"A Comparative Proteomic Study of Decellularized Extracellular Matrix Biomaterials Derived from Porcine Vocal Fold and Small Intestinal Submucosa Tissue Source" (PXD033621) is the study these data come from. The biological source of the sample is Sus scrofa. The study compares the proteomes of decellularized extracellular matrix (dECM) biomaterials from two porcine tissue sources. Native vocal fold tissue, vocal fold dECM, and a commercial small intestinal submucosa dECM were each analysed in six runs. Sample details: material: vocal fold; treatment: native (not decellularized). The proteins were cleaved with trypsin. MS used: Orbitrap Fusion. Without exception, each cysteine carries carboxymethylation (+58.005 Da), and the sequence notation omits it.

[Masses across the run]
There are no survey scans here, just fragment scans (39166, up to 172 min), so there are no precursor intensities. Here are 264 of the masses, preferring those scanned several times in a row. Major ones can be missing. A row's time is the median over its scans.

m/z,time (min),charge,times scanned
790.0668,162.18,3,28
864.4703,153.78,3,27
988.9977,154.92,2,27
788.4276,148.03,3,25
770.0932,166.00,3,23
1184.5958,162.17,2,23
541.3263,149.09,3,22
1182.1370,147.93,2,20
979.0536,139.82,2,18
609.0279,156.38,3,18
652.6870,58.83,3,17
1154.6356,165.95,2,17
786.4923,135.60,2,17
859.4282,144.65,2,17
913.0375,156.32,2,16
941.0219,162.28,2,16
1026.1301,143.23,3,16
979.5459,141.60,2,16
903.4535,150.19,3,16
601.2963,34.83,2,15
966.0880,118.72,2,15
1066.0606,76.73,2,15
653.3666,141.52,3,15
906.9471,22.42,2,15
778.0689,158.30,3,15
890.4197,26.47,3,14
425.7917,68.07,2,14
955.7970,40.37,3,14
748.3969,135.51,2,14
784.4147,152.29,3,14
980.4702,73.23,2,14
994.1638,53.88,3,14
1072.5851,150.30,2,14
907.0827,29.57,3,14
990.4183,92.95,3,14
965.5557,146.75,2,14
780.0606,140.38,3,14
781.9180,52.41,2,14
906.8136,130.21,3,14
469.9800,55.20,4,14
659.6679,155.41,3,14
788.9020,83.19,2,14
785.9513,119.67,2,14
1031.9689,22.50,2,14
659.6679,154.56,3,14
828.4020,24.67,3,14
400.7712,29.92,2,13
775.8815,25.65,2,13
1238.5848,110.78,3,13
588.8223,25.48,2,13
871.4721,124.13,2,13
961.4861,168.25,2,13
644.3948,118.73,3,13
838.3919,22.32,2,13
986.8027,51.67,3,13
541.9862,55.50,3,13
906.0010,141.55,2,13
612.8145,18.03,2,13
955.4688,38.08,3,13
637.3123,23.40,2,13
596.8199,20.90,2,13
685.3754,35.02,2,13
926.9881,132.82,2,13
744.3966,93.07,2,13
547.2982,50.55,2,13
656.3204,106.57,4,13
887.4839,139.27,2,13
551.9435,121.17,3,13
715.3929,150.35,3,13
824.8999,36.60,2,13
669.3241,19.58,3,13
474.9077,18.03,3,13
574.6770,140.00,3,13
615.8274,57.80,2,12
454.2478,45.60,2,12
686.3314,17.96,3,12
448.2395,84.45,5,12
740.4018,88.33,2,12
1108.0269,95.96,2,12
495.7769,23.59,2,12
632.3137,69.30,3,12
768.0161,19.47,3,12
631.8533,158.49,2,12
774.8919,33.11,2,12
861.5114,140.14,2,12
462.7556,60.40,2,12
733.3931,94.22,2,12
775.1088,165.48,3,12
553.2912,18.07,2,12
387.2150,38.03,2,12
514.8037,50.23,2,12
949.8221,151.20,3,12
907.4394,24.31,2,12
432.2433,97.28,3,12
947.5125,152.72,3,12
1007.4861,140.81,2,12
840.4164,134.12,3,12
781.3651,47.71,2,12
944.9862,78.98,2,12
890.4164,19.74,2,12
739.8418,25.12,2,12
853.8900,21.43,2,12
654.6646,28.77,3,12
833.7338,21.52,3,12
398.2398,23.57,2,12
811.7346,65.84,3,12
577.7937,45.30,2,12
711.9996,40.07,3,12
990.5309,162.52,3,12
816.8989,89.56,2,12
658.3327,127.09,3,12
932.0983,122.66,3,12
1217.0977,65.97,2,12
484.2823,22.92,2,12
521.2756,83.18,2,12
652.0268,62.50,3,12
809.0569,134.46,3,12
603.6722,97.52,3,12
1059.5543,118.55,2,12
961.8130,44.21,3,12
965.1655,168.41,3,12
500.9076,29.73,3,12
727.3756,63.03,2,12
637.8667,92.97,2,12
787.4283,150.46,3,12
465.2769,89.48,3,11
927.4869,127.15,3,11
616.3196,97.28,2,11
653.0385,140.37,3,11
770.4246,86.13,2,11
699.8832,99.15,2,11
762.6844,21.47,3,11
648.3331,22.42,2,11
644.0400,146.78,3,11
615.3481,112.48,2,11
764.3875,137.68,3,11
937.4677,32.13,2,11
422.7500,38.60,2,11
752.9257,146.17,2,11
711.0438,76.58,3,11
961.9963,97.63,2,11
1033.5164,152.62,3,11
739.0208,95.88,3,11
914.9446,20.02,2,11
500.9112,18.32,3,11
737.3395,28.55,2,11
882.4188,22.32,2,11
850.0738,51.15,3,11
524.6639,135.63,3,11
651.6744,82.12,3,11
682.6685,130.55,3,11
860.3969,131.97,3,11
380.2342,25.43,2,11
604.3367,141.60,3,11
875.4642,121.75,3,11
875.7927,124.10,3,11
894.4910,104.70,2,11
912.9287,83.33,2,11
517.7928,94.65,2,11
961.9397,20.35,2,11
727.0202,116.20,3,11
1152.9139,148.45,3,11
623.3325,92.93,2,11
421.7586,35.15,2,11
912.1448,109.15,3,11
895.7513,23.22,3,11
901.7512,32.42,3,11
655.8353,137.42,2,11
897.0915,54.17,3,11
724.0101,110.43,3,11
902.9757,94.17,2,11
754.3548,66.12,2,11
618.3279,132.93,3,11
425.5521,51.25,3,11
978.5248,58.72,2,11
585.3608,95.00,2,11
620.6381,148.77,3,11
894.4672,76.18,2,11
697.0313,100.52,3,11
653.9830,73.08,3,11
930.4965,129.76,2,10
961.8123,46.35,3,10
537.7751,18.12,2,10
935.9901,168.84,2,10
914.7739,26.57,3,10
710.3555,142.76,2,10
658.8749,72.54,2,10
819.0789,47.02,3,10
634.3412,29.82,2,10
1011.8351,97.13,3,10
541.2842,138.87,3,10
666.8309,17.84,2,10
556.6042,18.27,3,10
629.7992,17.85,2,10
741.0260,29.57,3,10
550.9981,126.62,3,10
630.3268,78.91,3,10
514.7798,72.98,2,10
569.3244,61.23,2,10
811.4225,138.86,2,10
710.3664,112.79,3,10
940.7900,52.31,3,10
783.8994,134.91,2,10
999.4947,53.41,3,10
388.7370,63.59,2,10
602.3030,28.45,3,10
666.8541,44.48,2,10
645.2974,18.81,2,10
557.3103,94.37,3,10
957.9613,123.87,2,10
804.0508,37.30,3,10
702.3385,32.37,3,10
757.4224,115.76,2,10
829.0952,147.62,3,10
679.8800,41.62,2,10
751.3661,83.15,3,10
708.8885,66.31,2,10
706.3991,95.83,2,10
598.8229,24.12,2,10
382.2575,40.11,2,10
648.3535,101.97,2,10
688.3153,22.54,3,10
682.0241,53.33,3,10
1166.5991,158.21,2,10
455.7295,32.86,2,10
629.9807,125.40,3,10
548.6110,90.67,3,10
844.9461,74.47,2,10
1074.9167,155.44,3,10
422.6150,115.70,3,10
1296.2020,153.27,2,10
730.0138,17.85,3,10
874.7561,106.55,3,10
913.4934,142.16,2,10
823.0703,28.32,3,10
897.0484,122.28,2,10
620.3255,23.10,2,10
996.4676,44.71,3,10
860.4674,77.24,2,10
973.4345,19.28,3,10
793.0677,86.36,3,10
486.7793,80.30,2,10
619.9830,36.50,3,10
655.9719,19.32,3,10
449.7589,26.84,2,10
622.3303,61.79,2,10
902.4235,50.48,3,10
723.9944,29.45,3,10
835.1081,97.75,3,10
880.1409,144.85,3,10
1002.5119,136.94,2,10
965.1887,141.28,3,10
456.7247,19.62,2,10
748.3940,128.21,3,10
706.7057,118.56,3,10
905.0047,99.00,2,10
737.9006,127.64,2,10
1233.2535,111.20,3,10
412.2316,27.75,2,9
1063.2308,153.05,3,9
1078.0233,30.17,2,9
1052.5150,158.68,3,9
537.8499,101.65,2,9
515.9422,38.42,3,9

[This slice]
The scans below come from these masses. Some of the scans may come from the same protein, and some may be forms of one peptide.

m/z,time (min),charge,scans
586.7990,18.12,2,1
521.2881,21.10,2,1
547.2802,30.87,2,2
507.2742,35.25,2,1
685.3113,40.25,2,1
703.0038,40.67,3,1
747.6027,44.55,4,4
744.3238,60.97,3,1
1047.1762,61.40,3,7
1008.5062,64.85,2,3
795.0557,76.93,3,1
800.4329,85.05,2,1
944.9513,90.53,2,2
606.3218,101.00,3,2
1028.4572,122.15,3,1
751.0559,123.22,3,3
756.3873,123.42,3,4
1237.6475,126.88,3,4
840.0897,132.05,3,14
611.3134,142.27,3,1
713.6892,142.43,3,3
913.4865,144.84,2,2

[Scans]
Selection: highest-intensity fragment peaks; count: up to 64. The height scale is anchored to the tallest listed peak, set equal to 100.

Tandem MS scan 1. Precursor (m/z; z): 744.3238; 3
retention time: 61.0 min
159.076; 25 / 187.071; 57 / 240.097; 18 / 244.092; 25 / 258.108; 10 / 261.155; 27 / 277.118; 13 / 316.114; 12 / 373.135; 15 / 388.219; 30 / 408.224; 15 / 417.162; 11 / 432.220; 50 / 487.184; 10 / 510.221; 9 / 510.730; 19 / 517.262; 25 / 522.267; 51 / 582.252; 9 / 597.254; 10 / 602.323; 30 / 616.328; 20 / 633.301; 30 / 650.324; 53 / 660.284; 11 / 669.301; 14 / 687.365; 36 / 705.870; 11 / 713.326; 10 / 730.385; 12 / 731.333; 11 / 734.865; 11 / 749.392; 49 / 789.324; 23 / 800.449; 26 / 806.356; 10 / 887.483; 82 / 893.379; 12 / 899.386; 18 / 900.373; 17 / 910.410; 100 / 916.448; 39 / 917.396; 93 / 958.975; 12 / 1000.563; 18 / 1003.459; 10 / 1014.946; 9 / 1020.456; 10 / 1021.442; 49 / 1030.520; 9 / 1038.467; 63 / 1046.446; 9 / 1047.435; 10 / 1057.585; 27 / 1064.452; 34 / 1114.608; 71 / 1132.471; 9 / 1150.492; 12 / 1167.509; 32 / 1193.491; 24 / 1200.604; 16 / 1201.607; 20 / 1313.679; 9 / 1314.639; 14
Candidate peptides:
1. ADETKDEQFEQCVQNFNK (prob. 0.99)
Assignments:
261.155  y2+
408.224  y3+
522.267  y4+
650.324  y5+
749.392  y6+
910.410  y7+
1038.467  y8+
1167.509  y9+
187.071  b2+
316.114  b3+
417.162  b4+
660.284  b6+
789.324  b7+
1064.452  b9+
1193.491  b10+
597.254  b10++
633.301  y5-NH3+
893.379  y7-NH3+
1021.442  y8-NH3+
1150.492  y9-NH3+
1046.446  b9-H2O+
1047.435  b9-NH3+
159.076  a2+
240.097  int(EQ-H2O)
258.108  int(EQ)
277.118  int(FE)
373.135  int(DEQ)

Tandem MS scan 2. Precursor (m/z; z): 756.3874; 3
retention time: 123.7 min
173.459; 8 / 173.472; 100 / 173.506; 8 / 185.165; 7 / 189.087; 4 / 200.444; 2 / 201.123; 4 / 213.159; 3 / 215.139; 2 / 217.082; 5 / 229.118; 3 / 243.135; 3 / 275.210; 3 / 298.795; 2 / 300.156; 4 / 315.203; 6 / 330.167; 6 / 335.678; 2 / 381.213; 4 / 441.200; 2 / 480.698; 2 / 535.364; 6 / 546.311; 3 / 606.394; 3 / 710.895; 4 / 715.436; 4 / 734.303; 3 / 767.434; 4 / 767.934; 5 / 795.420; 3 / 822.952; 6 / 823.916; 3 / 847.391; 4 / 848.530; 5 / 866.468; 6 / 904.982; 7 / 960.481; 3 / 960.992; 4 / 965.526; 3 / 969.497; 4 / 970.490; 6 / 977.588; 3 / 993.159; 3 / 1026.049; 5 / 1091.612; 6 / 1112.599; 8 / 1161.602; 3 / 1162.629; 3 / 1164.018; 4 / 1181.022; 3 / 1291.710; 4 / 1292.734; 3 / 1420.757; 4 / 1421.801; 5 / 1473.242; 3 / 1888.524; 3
Candidate peptides:
1. TDLEM(+15.99)QIESLNEELAFLKK (prob. 0.99)
Assignments:
275.210  y2+
535.364  y4+
606.394  y5+
848.530  y7+
977.588  y8+
1091.612  y9+
546.311  y9++
1291.710  y11+
1420.757  y12+
710.895  y12++
767.434  y13++
904.982  y15++
969.497  y16++
1026.049  y17++
217.082  b2+
330.167  b3+
734.303  b6+
847.391  b7+
822.952  y14-NH3++
960.481  y16-H2O++
960.992  y16-NH3++
441.200  b4-H2O+
189.087  a2+
767.934  y13++ M+1

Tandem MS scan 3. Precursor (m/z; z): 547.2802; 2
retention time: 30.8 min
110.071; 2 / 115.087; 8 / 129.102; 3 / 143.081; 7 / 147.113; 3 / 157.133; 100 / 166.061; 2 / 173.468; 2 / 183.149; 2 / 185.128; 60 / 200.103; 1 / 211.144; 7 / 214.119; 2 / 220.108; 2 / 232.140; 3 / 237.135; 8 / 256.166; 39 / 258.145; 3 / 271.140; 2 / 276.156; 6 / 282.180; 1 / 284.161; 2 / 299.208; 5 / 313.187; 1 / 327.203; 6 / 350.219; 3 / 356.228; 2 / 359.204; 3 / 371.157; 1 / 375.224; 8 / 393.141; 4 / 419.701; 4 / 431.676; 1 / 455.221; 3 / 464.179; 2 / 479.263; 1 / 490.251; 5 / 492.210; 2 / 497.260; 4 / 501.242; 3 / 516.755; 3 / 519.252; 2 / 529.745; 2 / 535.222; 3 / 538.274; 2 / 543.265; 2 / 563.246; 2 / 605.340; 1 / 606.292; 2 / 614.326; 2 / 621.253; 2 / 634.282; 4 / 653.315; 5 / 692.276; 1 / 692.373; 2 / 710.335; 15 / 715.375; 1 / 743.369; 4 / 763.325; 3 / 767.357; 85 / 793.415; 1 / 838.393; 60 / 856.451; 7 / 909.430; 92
Candidate peptides: no peptide assigned

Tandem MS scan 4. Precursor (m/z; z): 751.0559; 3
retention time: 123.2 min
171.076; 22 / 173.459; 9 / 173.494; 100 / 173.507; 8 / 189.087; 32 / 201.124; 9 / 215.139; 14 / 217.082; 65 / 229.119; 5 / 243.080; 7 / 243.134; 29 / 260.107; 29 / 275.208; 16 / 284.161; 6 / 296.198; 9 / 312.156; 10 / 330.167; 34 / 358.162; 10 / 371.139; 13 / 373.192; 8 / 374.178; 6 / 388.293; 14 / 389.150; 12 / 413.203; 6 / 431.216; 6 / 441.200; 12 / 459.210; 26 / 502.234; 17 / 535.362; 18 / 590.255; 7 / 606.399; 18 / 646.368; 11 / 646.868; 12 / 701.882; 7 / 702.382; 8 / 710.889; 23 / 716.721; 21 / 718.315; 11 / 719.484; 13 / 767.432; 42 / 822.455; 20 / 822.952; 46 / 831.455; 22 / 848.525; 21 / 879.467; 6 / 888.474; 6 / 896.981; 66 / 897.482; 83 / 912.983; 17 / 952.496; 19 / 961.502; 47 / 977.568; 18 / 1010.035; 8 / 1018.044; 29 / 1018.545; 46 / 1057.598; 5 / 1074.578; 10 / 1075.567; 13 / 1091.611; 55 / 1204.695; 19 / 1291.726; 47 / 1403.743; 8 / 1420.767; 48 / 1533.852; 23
Compared with scan 2, the neutral mass is about 15.99 Da lighter. Recurring here: scan 2's y5+, y7+, y8+, y9+, y11+, y12+, y12++ and y13++. Shifted by that mass, divided by the ion's charge: that scan's b6+ to 718.315, y15++ to 896.981, y16++ to 961.502, y17++ to 1018.044.
Candidate peptides:
1. TDLEMQIESLNEELAFLKK (prob. 0.99)
Assignments:
275.208  y2+
388.293  y3+
535.362  y4+
606.399  y5+
719.484  y6+
848.525  y7+
977.568  y8+
1091.611  y9+
1204.695  y10+
1291.726  y11+
646.368  y11++
1420.767  y12+
710.889  y12++
1533.852  y13+
767.432  y13++
831.455  y14++
896.981  y15++
961.502  y16++
1018.044  y17++
1075.567  y18++
217.082  b2+
330.167  b3+
459.210  b4+
590.255  b5+
718.315  b6+
1074.578  y9-NH3+
1403.743  y12-NH3+
701.882  y12-H2O++
702.382  y12-NH3++
822.455  y14-H2O++
822.952  y14-NH3++
888.474  y15-NH3++
952.496  y16-H2O++
312.156  b3-H2O+
441.200  b4-H2O+
189.087  a2+
431.216  a4+
201.124  int(SL)
215.139  int(LE-CO)
229.119  int(DL)
243.134  int(LE)
260.107  int(MQ)
358.162  int(DLE)
371.139  int(EMQ-H2O)
373.192  int(MQI)
374.178  int(LEM)
389.150  int(EMQ)
502.234  int(LEMQ)
646.868  y11++ M+1
897.482  y15++ M+1
1018.545  y17++ M+1

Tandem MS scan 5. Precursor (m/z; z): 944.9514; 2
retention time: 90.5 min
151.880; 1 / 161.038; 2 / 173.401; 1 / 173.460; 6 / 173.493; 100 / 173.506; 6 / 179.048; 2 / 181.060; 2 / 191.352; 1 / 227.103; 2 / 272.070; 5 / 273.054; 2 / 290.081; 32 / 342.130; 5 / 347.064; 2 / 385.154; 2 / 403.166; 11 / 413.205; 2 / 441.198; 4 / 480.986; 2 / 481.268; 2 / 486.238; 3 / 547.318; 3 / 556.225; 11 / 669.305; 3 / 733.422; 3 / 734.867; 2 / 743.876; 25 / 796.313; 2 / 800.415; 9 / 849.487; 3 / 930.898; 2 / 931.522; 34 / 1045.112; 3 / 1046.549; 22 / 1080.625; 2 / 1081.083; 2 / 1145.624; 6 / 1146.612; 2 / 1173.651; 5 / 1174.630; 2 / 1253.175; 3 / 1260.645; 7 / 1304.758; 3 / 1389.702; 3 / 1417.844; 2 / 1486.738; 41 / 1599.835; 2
Candidate peptides:
1. CQLPEDVDPTSVTSALR (prob. 0.99)
Assignments:
547.318  y5+
733.422  y7+
931.522  y9+
1046.549  y10+
1145.624  y11+
1260.645  y12+
1389.702  y13+
1486.738  y14+
743.876  y14++
1599.835  y15+
800.415  y15++
290.081  b2+
403.166  b3+
734.867  y14-H2O++
272.070  b2-H2O+
273.054  b2-NH3+
385.154  b3-H2O+
227.103  int(PE)
342.130  int(PED)
413.205  int(VDPT)
441.198  int(PEDV)
556.225  int(PEDVD)

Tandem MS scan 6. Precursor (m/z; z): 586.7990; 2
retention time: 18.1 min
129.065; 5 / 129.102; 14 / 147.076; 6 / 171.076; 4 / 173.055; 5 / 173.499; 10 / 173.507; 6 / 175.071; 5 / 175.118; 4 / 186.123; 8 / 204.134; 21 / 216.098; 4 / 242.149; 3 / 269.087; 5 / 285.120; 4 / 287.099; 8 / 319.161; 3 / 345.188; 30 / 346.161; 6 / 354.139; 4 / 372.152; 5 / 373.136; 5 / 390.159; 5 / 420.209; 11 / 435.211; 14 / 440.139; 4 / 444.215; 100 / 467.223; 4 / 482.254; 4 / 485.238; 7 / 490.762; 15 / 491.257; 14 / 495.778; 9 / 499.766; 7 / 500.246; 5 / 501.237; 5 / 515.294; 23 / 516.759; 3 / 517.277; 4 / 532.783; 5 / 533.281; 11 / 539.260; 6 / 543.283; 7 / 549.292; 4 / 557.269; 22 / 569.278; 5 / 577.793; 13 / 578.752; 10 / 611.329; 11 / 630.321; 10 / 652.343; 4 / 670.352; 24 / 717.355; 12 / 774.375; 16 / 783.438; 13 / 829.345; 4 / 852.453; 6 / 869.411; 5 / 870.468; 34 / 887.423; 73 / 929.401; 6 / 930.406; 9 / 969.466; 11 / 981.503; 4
Candidate peptides:
1. SSQSLLHTDGK (prob. 0.99)
Assignments:
204.134  y2+
319.161  y3+
420.209  y4+
557.269  y5+
670.352  y6+
783.438  y7+
870.468  y8+
499.766  y9++
543.283  y10++
175.071  b2+
390.159  b4+
969.466  b9+
485.238  b9++
129.102  y1-H2O+
186.123  y2-H2O+
539.260  y5-H2O+
652.343  y6-H2O+
852.453  y8-H2O+
981.503  y9-NH3+
490.762  y9-H2O++
491.257  y9-NH3++
285.120  b3-H2O+
372.152  b4-H2O+
373.136  b4-NH3+
147.076  a2+
577.793  precursor-H2O++
354.139  int(HTD)
467.223  int(LHTD)

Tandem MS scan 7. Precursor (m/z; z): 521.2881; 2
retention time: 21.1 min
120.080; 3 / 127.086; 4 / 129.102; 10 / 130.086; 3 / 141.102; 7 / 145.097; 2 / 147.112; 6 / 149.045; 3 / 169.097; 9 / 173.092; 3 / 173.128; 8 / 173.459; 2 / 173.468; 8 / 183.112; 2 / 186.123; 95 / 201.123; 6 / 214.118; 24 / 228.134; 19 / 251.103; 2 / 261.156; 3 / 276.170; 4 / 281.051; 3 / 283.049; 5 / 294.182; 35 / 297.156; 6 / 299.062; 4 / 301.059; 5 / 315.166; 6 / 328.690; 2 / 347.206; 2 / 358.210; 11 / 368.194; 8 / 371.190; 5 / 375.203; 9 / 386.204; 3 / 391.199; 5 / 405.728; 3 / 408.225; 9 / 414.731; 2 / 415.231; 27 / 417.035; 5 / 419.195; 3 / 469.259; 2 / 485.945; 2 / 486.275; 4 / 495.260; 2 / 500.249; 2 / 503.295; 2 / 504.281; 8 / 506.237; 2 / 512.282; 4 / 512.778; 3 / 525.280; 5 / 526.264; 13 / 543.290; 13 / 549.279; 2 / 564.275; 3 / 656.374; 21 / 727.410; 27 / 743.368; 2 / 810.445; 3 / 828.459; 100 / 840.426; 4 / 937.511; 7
Candidate peptides:
1. NVTAIQGPGGK (prob. 0.99)
Assignments:
147.112  y1+
261.156  y3+
358.210  y4+
415.231  y5+
543.290  y6+
656.374  y7+
328.690  y7++
727.410  y8+
828.459  y9+
414.731  y9++
214.118  b2+
315.166  b3+
386.204  b4+
129.102  y1-H2O+
130.086  y1-NH3+
526.264  y6-NH3+
810.445  y9-H2O+
405.728  y9-H2O++
297.156  b3-H2O+
368.194  b4-H2O+
186.123  a2+
512.282  precursor-H2O++
512.778  precursor-NH3++
145.097  int(TA-CO)
173.092  int(TA)
173.128  int(VT-CO)
183.112  int(VT-H2O)
201.123  int(VT)

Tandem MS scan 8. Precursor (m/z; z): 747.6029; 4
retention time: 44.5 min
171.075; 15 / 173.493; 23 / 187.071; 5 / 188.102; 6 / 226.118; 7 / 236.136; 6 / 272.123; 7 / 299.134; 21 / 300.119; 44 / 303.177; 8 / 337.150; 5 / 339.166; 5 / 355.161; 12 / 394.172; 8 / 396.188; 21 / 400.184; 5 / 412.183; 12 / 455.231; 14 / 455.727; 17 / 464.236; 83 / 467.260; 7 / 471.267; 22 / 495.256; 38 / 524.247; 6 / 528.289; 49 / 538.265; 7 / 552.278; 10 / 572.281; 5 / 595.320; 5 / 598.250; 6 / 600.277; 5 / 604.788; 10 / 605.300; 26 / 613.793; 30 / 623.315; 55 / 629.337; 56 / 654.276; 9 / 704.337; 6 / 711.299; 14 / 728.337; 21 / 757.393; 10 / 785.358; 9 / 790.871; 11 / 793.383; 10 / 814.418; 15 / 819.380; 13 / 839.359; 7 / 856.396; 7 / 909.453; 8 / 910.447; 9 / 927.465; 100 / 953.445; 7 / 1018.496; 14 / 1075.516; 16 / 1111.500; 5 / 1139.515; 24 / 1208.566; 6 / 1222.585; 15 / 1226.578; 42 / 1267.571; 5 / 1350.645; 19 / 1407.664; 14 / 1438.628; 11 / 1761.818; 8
Candidate peptides: no reliable match

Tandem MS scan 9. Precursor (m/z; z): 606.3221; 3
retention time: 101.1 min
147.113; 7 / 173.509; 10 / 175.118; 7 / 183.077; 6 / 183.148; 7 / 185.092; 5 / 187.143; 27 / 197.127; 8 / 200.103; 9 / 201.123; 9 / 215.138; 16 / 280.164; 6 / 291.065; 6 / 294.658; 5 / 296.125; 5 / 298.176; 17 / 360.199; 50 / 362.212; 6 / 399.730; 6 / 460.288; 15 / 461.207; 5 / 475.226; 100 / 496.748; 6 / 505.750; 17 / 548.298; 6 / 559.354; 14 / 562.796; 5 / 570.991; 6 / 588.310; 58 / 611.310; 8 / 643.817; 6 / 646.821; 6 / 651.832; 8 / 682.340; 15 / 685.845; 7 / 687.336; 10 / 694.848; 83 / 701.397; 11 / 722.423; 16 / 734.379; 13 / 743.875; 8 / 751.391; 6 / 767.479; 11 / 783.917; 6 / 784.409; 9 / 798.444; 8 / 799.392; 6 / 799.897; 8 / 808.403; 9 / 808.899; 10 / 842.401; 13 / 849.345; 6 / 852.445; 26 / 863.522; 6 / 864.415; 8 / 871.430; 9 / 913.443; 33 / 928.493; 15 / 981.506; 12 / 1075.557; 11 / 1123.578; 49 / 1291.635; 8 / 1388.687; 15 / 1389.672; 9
Candidate peptides:
1. LTTLPSEFCGLTHLVK (prob. 0.99)
Assignments:
147.113  y1+
767.479  y7+
928.493  y8+
1075.557  y9+
1291.635  y11+
1388.687  y12+
694.848  y12++
751.391  y13++
852.445  y15++
215.138  b2+
685.845  y12-H2O++
197.127  b2-H2O+
298.176  b3-H2O+
187.143  a2+

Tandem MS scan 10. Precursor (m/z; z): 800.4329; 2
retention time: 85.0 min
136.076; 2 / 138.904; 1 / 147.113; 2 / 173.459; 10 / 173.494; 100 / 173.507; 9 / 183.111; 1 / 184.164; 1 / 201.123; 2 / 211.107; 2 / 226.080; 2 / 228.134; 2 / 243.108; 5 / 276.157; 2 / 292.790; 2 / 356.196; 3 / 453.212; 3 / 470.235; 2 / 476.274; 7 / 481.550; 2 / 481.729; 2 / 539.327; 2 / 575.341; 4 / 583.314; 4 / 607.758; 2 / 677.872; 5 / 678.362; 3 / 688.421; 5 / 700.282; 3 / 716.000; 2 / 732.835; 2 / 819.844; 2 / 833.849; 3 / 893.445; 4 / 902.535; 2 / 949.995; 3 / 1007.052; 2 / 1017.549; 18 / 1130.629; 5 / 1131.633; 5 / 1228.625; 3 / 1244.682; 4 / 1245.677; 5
Candidate peptides:
1. LNQNLN(+0.98)DVLVSLEK (prob. 0.98)
Assignments:
147.113  y1+
276.157  y2+
476.274  y4+
575.341  y5+
688.421  y6+
902.535  y8+
1017.549  y9+
1130.629  y10+
1244.682  y11+
228.134  b2+
356.196  b3+
470.235  b4+
583.314  b5+
677.872  y12-H2O++
678.362  y12-NH3++
211.107  b2-NH3+
453.212  b4-NH3+
1131.633  y10+ M+1
1245.677  y11+ M+1

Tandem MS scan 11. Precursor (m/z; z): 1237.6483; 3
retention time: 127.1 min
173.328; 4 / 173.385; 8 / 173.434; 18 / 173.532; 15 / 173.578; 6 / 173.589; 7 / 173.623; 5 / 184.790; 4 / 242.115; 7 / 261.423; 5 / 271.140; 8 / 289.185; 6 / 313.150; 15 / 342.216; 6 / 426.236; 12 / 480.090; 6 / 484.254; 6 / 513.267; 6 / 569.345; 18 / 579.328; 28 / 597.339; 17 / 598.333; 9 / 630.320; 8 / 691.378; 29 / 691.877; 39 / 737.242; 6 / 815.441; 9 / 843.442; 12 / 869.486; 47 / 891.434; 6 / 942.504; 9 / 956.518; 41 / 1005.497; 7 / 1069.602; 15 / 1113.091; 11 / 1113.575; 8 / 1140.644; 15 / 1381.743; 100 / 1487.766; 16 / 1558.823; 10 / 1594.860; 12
Candidate peptides: unidentified

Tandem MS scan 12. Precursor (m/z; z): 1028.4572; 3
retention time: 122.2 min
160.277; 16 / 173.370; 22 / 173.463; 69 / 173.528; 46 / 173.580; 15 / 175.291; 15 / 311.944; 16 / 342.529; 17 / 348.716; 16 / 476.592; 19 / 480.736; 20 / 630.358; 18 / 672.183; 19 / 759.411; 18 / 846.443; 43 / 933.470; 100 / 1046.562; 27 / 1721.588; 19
Candidate peptides:
1. VDEFPLCGHMVSDEYEQLSSEALEAAR (prob. 0.60)
Assignments:
759.411  y7+
846.443  y8+
933.470  y9+
1046.562  y10+

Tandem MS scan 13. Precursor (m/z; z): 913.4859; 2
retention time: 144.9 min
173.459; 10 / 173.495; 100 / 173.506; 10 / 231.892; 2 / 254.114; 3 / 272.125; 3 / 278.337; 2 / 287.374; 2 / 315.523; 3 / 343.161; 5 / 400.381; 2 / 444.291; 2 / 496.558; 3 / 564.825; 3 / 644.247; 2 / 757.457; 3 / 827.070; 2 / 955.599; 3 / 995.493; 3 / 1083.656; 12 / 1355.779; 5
Candidate peptides:
1. (+42.01)-ASAAEGDVGAVVELAGVLR (prob. 0.90)
Assignments:
444.291  y4+
757.457  y7+
955.599  y9+
1083.656  y11+
272.125  b3+
343.161  b4+
644.247  b7+
254.114  b3-H2O+

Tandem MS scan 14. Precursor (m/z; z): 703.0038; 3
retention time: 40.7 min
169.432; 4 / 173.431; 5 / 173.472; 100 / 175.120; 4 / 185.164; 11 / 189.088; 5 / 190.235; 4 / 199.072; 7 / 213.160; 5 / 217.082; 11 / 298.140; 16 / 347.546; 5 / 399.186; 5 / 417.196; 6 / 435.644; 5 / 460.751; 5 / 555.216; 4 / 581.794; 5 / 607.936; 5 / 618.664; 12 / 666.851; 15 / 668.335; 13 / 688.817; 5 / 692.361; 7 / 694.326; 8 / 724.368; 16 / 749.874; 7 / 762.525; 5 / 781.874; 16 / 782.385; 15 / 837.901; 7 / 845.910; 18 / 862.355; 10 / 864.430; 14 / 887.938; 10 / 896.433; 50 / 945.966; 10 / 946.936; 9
Candidate peptides:
1. DTVTQDN(+0.98)GIRPSSLEQM(+15.99)AK (prob. 0.70)
2. DTVTQDN(+0.98)GIRP(+15.99)SSLEQMAK (prob. 0.20)
Too few site-determining ions to place the modification firmly.
Assignments, taking the likeliest candidate:
581.794  y10++
666.851  y12++
724.368  y13++
781.874  y14++
845.910  y15++
896.433  y16++
945.966  y17++
217.082  b2+
417.196  b4+
692.361  y13-CH4SO++
749.874  y14-CH4SO++
864.430  y16-CH4SO++
199.072  b2-H2O+
298.140  b3-H2O+
399.186  b4-H2O+
189.088  a2+

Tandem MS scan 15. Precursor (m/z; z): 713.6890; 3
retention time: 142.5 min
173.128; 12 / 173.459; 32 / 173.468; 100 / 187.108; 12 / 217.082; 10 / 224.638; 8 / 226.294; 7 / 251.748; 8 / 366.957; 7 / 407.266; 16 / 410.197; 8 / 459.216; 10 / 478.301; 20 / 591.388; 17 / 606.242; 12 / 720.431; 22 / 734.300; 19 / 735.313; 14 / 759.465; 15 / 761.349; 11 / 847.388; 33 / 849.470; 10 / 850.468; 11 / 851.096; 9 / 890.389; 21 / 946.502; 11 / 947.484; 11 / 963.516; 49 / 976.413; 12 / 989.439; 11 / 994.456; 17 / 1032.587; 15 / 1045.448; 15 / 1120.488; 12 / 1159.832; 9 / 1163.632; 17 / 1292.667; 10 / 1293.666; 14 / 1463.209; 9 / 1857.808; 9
Relative to scan 2, the neutral mass is about 128.10 Da lighter. Recurring here: that scan's b2+, b6+ and b7+. Moved by the same mass: that scan's y4+ to 407.266 (y3+ here), y5+ to 478.301 (y4+ here), y7+ to 720.431 (y6+ here), y9+ to 963.516 (y8+ here), y11+ to 1163.632 (y10+ here).
Candidate peptides:
1. TDLEM(+15.99)QIESLNEELAFLK (prob. 0.99)
Assignments:
407.266  y3+
478.301  y4+
591.388  y5+
720.431  y6+
849.470  y7+
963.516  y8+
1163.632  y10+
1292.667  y11+
217.082  b2+
606.242  b5+
734.300  b6+
847.388  b7+
946.502  y8-NH3+
1045.448  b9-H2O+
850.468  y7+ M+1
1293.666  y11+ M+1

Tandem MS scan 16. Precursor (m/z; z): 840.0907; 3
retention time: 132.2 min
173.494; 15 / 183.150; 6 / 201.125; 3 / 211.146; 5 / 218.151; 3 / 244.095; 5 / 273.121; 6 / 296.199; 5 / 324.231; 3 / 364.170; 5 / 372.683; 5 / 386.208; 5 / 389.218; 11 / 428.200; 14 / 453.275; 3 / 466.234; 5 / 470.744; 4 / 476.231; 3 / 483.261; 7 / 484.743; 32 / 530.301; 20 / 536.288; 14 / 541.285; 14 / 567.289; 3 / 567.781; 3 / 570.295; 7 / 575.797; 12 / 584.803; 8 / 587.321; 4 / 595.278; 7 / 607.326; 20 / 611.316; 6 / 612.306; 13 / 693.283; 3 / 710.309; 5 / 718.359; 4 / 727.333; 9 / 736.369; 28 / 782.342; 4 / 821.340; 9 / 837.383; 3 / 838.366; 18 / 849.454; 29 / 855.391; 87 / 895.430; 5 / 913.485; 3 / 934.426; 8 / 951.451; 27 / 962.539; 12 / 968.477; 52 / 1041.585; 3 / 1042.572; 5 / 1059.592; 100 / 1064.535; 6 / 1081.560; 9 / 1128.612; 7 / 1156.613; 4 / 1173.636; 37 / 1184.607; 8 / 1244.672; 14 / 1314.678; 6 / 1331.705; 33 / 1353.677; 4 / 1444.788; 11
Candidate peptides: no reliable match

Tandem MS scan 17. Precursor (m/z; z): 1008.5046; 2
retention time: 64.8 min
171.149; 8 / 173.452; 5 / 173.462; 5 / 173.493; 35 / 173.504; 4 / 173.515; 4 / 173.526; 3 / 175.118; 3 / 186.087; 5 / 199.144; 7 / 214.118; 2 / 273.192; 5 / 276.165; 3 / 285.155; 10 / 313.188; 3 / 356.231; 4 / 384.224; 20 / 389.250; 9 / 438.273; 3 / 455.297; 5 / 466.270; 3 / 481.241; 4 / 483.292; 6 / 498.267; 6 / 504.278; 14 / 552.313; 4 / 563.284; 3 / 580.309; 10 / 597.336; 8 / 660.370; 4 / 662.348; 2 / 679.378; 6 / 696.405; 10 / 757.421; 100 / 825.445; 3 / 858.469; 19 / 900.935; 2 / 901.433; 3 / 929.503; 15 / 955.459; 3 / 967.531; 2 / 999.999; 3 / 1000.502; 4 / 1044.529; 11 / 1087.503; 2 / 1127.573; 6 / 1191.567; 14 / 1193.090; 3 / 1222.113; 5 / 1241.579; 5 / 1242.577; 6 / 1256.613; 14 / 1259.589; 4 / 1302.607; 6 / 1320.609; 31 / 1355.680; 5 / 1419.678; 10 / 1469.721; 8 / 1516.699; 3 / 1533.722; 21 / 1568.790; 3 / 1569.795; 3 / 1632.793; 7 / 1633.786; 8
Candidate peptides:
1. VVGQVNVEM(+15.99)DATPGVDLTR (prob. 0.99)
Assignments:
175.118  y1+
276.165  y2+
389.250  y3+
504.278  y4+
660.370  y6+
757.421  y7+
858.469  y8+
929.503  y9+
1044.529  y10+
1191.567  y11+
1320.609  y12+
1419.678  y13+
1533.722  y14+
1632.793  y15+
199.144  b2+
384.224  b4+
483.292  b5+
597.336  b6+
696.405  b7+
825.445  b8+
1087.503  b10+
1259.589  b12+
1127.573  y11-CH4SO+
1256.613  y12-CH4SO+
1302.607  y12-H2O+
1355.680  y13-CH4SO+
1469.721  y14-CH4SO+
1516.699  y14-NH3+
1568.790  y15-CH4SO+
900.935  y17-NH3++
466.270  b5-NH3+
580.309  b6-NH3+
679.378  b7-NH3+
955.459  b9-NH3+
1241.579  b12-H2O+
1242.577  b12-NH3+
171.149  a2+
356.231  a4+
455.297  a5+
999.999  precursor-NH3++
186.087  int(GQ)
214.118  int(VN)
285.155  int(VGQ)
313.188  int(VNV)
901.433  y17-NH3++ M+1
1000.502  precursor-NH3++ M+1
1569.795  y15-CH4SO+ M+1
1633.786  y15+ M+1

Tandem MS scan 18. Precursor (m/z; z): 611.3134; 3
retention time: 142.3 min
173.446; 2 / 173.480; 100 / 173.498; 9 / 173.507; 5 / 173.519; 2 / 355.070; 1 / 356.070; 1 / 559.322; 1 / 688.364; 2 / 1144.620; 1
Candidate peptides:
1. GIDQCIPLFVEAALER (prob. 0.60)
Assignments:
559.322  y5+
688.364  y6+
1144.620  y10+

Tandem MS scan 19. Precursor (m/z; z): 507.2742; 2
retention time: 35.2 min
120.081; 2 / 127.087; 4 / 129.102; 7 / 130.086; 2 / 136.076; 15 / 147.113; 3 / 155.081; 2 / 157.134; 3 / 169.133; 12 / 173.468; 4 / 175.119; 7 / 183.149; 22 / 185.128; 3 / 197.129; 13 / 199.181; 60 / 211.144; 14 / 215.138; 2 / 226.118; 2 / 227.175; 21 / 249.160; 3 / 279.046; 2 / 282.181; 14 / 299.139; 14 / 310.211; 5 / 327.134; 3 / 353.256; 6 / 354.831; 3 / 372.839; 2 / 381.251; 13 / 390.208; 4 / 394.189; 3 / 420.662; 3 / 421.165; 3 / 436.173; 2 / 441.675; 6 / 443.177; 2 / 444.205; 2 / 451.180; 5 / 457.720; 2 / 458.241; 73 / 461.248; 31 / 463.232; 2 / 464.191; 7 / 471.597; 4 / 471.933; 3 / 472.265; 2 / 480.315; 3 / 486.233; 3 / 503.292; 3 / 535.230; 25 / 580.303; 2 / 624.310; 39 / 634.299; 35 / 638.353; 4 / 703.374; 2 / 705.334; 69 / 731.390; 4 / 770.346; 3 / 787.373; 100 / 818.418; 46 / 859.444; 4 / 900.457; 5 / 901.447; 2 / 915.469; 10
Candidate peptides:
1. LIYYATNR (prob. 0.99)
Assignments:
175.119  y1+
390.208  y3+
461.248  y4+
624.310  y5+
787.373  y6+
394.189  y6++
900.457  y7+
227.175  b2+
770.346  y6-NH3+
199.181  a2+
136.076  immonium Y
Another precursor seems to contribute: VPLAVACQR [z=2] - b2+ 197.129, b3+ 310.211, b4+ 381.251, y3+ 464.191, b5+ 480.315, y4+ 535.230, y5+ 634.299, y6+ 705.334, y7+ 818.418, y8+ 915.469

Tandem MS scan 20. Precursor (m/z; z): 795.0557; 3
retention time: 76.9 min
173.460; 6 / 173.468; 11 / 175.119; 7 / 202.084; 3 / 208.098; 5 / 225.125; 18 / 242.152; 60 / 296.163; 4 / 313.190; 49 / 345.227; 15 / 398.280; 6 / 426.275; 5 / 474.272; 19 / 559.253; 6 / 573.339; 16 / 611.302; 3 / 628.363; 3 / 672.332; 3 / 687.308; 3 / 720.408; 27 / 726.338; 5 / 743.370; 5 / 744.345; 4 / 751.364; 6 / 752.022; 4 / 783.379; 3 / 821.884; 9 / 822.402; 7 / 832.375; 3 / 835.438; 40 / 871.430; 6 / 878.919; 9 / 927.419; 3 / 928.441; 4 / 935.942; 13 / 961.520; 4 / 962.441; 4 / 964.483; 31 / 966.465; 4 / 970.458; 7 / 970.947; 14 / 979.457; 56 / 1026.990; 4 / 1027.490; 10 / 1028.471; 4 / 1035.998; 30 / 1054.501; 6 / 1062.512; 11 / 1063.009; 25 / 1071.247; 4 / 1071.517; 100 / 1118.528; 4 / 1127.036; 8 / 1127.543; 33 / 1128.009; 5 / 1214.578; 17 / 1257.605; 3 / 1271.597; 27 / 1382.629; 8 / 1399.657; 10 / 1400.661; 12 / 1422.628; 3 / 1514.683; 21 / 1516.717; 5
Candidate peptides: no peptide assigned

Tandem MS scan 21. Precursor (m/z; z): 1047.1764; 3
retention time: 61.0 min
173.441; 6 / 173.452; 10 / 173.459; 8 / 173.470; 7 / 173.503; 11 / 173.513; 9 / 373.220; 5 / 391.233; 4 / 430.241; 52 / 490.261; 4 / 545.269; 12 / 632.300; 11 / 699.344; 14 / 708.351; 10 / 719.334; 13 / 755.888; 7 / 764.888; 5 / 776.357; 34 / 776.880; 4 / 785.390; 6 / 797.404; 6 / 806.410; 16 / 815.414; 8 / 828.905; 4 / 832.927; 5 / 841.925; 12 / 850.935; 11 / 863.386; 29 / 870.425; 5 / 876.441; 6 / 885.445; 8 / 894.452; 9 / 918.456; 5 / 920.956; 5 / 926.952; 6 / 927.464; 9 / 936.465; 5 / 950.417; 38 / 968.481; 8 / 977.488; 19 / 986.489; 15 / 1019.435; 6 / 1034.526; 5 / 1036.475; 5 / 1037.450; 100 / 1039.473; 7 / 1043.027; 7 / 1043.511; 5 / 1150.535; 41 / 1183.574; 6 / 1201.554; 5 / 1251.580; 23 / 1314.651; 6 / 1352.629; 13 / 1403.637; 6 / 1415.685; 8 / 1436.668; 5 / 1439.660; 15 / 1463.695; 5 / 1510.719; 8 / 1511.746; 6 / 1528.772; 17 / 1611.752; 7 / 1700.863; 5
Candidate peptides:
1. LTGFATGGNVTHSATITASTTISSSGSSN(+0.98)GPTR (prob. 0.99)
Assignments:
373.220  y3+
430.241  y4+
545.269  y5+
632.300  y6+
719.334  y7+
776.357  y8+
863.386  y9+
950.417  y10+
1037.450  y11+
1150.535  y12+
1251.580  y13+
1352.629  y14+
1439.660  y15+
1611.752  y17+
490.261  b5+
1314.651  b14+
1415.685  b15+
708.351  b15++
1528.772  b16+
764.888  b16++
815.414  b17++
1700.863  b18+
850.935  b18++
894.452  b19++
1019.435  y11-H2O+
699.344  b15-H2O++
1511.746  b16-NH3+
755.888  b16-H2O++
806.410  b17-H2O++
841.925  b18-H2O++
885.445  b19-H2O++
936.465  b20-NH3++
986.489  b21-H2O++
1043.027  b22-H2O++

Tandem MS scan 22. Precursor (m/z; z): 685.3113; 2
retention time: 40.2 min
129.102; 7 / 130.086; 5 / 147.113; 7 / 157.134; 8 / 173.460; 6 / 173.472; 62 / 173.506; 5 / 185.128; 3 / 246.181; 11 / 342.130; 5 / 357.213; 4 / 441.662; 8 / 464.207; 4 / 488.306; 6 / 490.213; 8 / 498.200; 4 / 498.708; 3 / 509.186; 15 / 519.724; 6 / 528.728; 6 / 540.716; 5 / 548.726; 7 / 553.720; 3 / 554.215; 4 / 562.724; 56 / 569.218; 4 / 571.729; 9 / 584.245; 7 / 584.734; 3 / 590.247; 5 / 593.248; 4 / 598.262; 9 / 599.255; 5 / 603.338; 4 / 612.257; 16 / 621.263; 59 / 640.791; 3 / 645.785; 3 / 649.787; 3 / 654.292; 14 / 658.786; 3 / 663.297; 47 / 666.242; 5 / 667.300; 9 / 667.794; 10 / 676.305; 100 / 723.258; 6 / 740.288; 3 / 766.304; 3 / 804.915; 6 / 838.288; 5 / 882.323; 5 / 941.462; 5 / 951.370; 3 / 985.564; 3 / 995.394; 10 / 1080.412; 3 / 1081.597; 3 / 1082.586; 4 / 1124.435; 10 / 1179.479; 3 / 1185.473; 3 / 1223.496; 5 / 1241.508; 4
Candidate peptides: none found

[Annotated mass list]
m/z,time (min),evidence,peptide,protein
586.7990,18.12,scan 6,SSQSLLHTDGK,Ig-like domain-containing protein (A0A286ZUL8)
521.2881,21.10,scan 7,NVTAIQGPGGK,IDH3A
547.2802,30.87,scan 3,unknown,-
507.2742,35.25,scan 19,LIYYATNR,Ig-like domain-containing protein (A0A286ZUL8)
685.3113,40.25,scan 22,unknown,-
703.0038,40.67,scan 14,DTVTQDN(+0.98)GIRPSSLEQM(+15.99)AK (site uncertain),HADHB
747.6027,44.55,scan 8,unknown,-
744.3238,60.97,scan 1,ADETKDEQFEQCVQNFNK,Myc box-dependent-interacting protein 1 isoform X10 (A0A480SLK3)
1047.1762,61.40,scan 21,LTGFATGGNVTHSATITASTTISSSGSSN(+0.98)GPTR,KRT19 (or a close relative)
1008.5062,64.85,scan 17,VVGQVNVEM(+15.99)DATPGVDLTR,KRT19 (or a close relative)
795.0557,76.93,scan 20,unknown,-
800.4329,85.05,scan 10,LNQNLN(+0.98)DVLVSLEK,Myc box-dependent-interacting protein 1 isoform X10 (A0A480SLK3)
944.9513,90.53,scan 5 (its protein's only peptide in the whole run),CQLPEDVDPTSVTSALR,HSPB7 (rests on one peptide)
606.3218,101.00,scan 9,LTTLPSEFCGLTHLVK,Leucine-rich repeat-containing protein 59 (A0A4X1U0J7)
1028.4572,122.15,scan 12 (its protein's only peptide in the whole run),VDEFPLCGHMVSDEYEQLSSEALEAAR (uncertain),"RPL10, if the peptide is right (rests on one peptide)"
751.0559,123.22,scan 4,TDLEMQIESLNEELAFLKK,KRT19 (or a close relative)
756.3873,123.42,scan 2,TDLEM(+15.99)QIESLNEELAFLKK,KRT19 (or a close relative)
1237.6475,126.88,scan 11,unknown,-
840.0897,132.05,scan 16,unknown,-
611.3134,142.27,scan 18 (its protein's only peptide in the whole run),GIDQCIPLFVEAALER (uncertain),"IPO7, if the peptide is right (rests on one peptide)"
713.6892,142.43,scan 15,TDLEM(+15.99)QIESLNEELAFLK,KRT19 (or a close relative)
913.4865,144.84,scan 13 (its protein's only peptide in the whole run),(+42.01)-ASAAEGDVGAVVELAGVLR,LPCAT3 (rests on one peptide)

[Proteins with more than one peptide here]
- Scans 1 and 10: 2 peptides of Myc box-dependent-interacting protein 1 isoform X10 (A0A480SLK3). These scans cover residues 36-53 and 228-241 of its 485 residues.
- Scans 2, 4, 15, 17 and 21: 4 peptides of Keratin 19 (KRT19, A0A8D1DHP1). These scans cover residues 221-239, 252-270 and 414-446 of its 454 residues.
- Scans 6 and 19: 2 peptides of Ig-like domain-containing protein (A0A286ZUL8). These scans cover residues 45-55 and 72-79 of its 153 residues.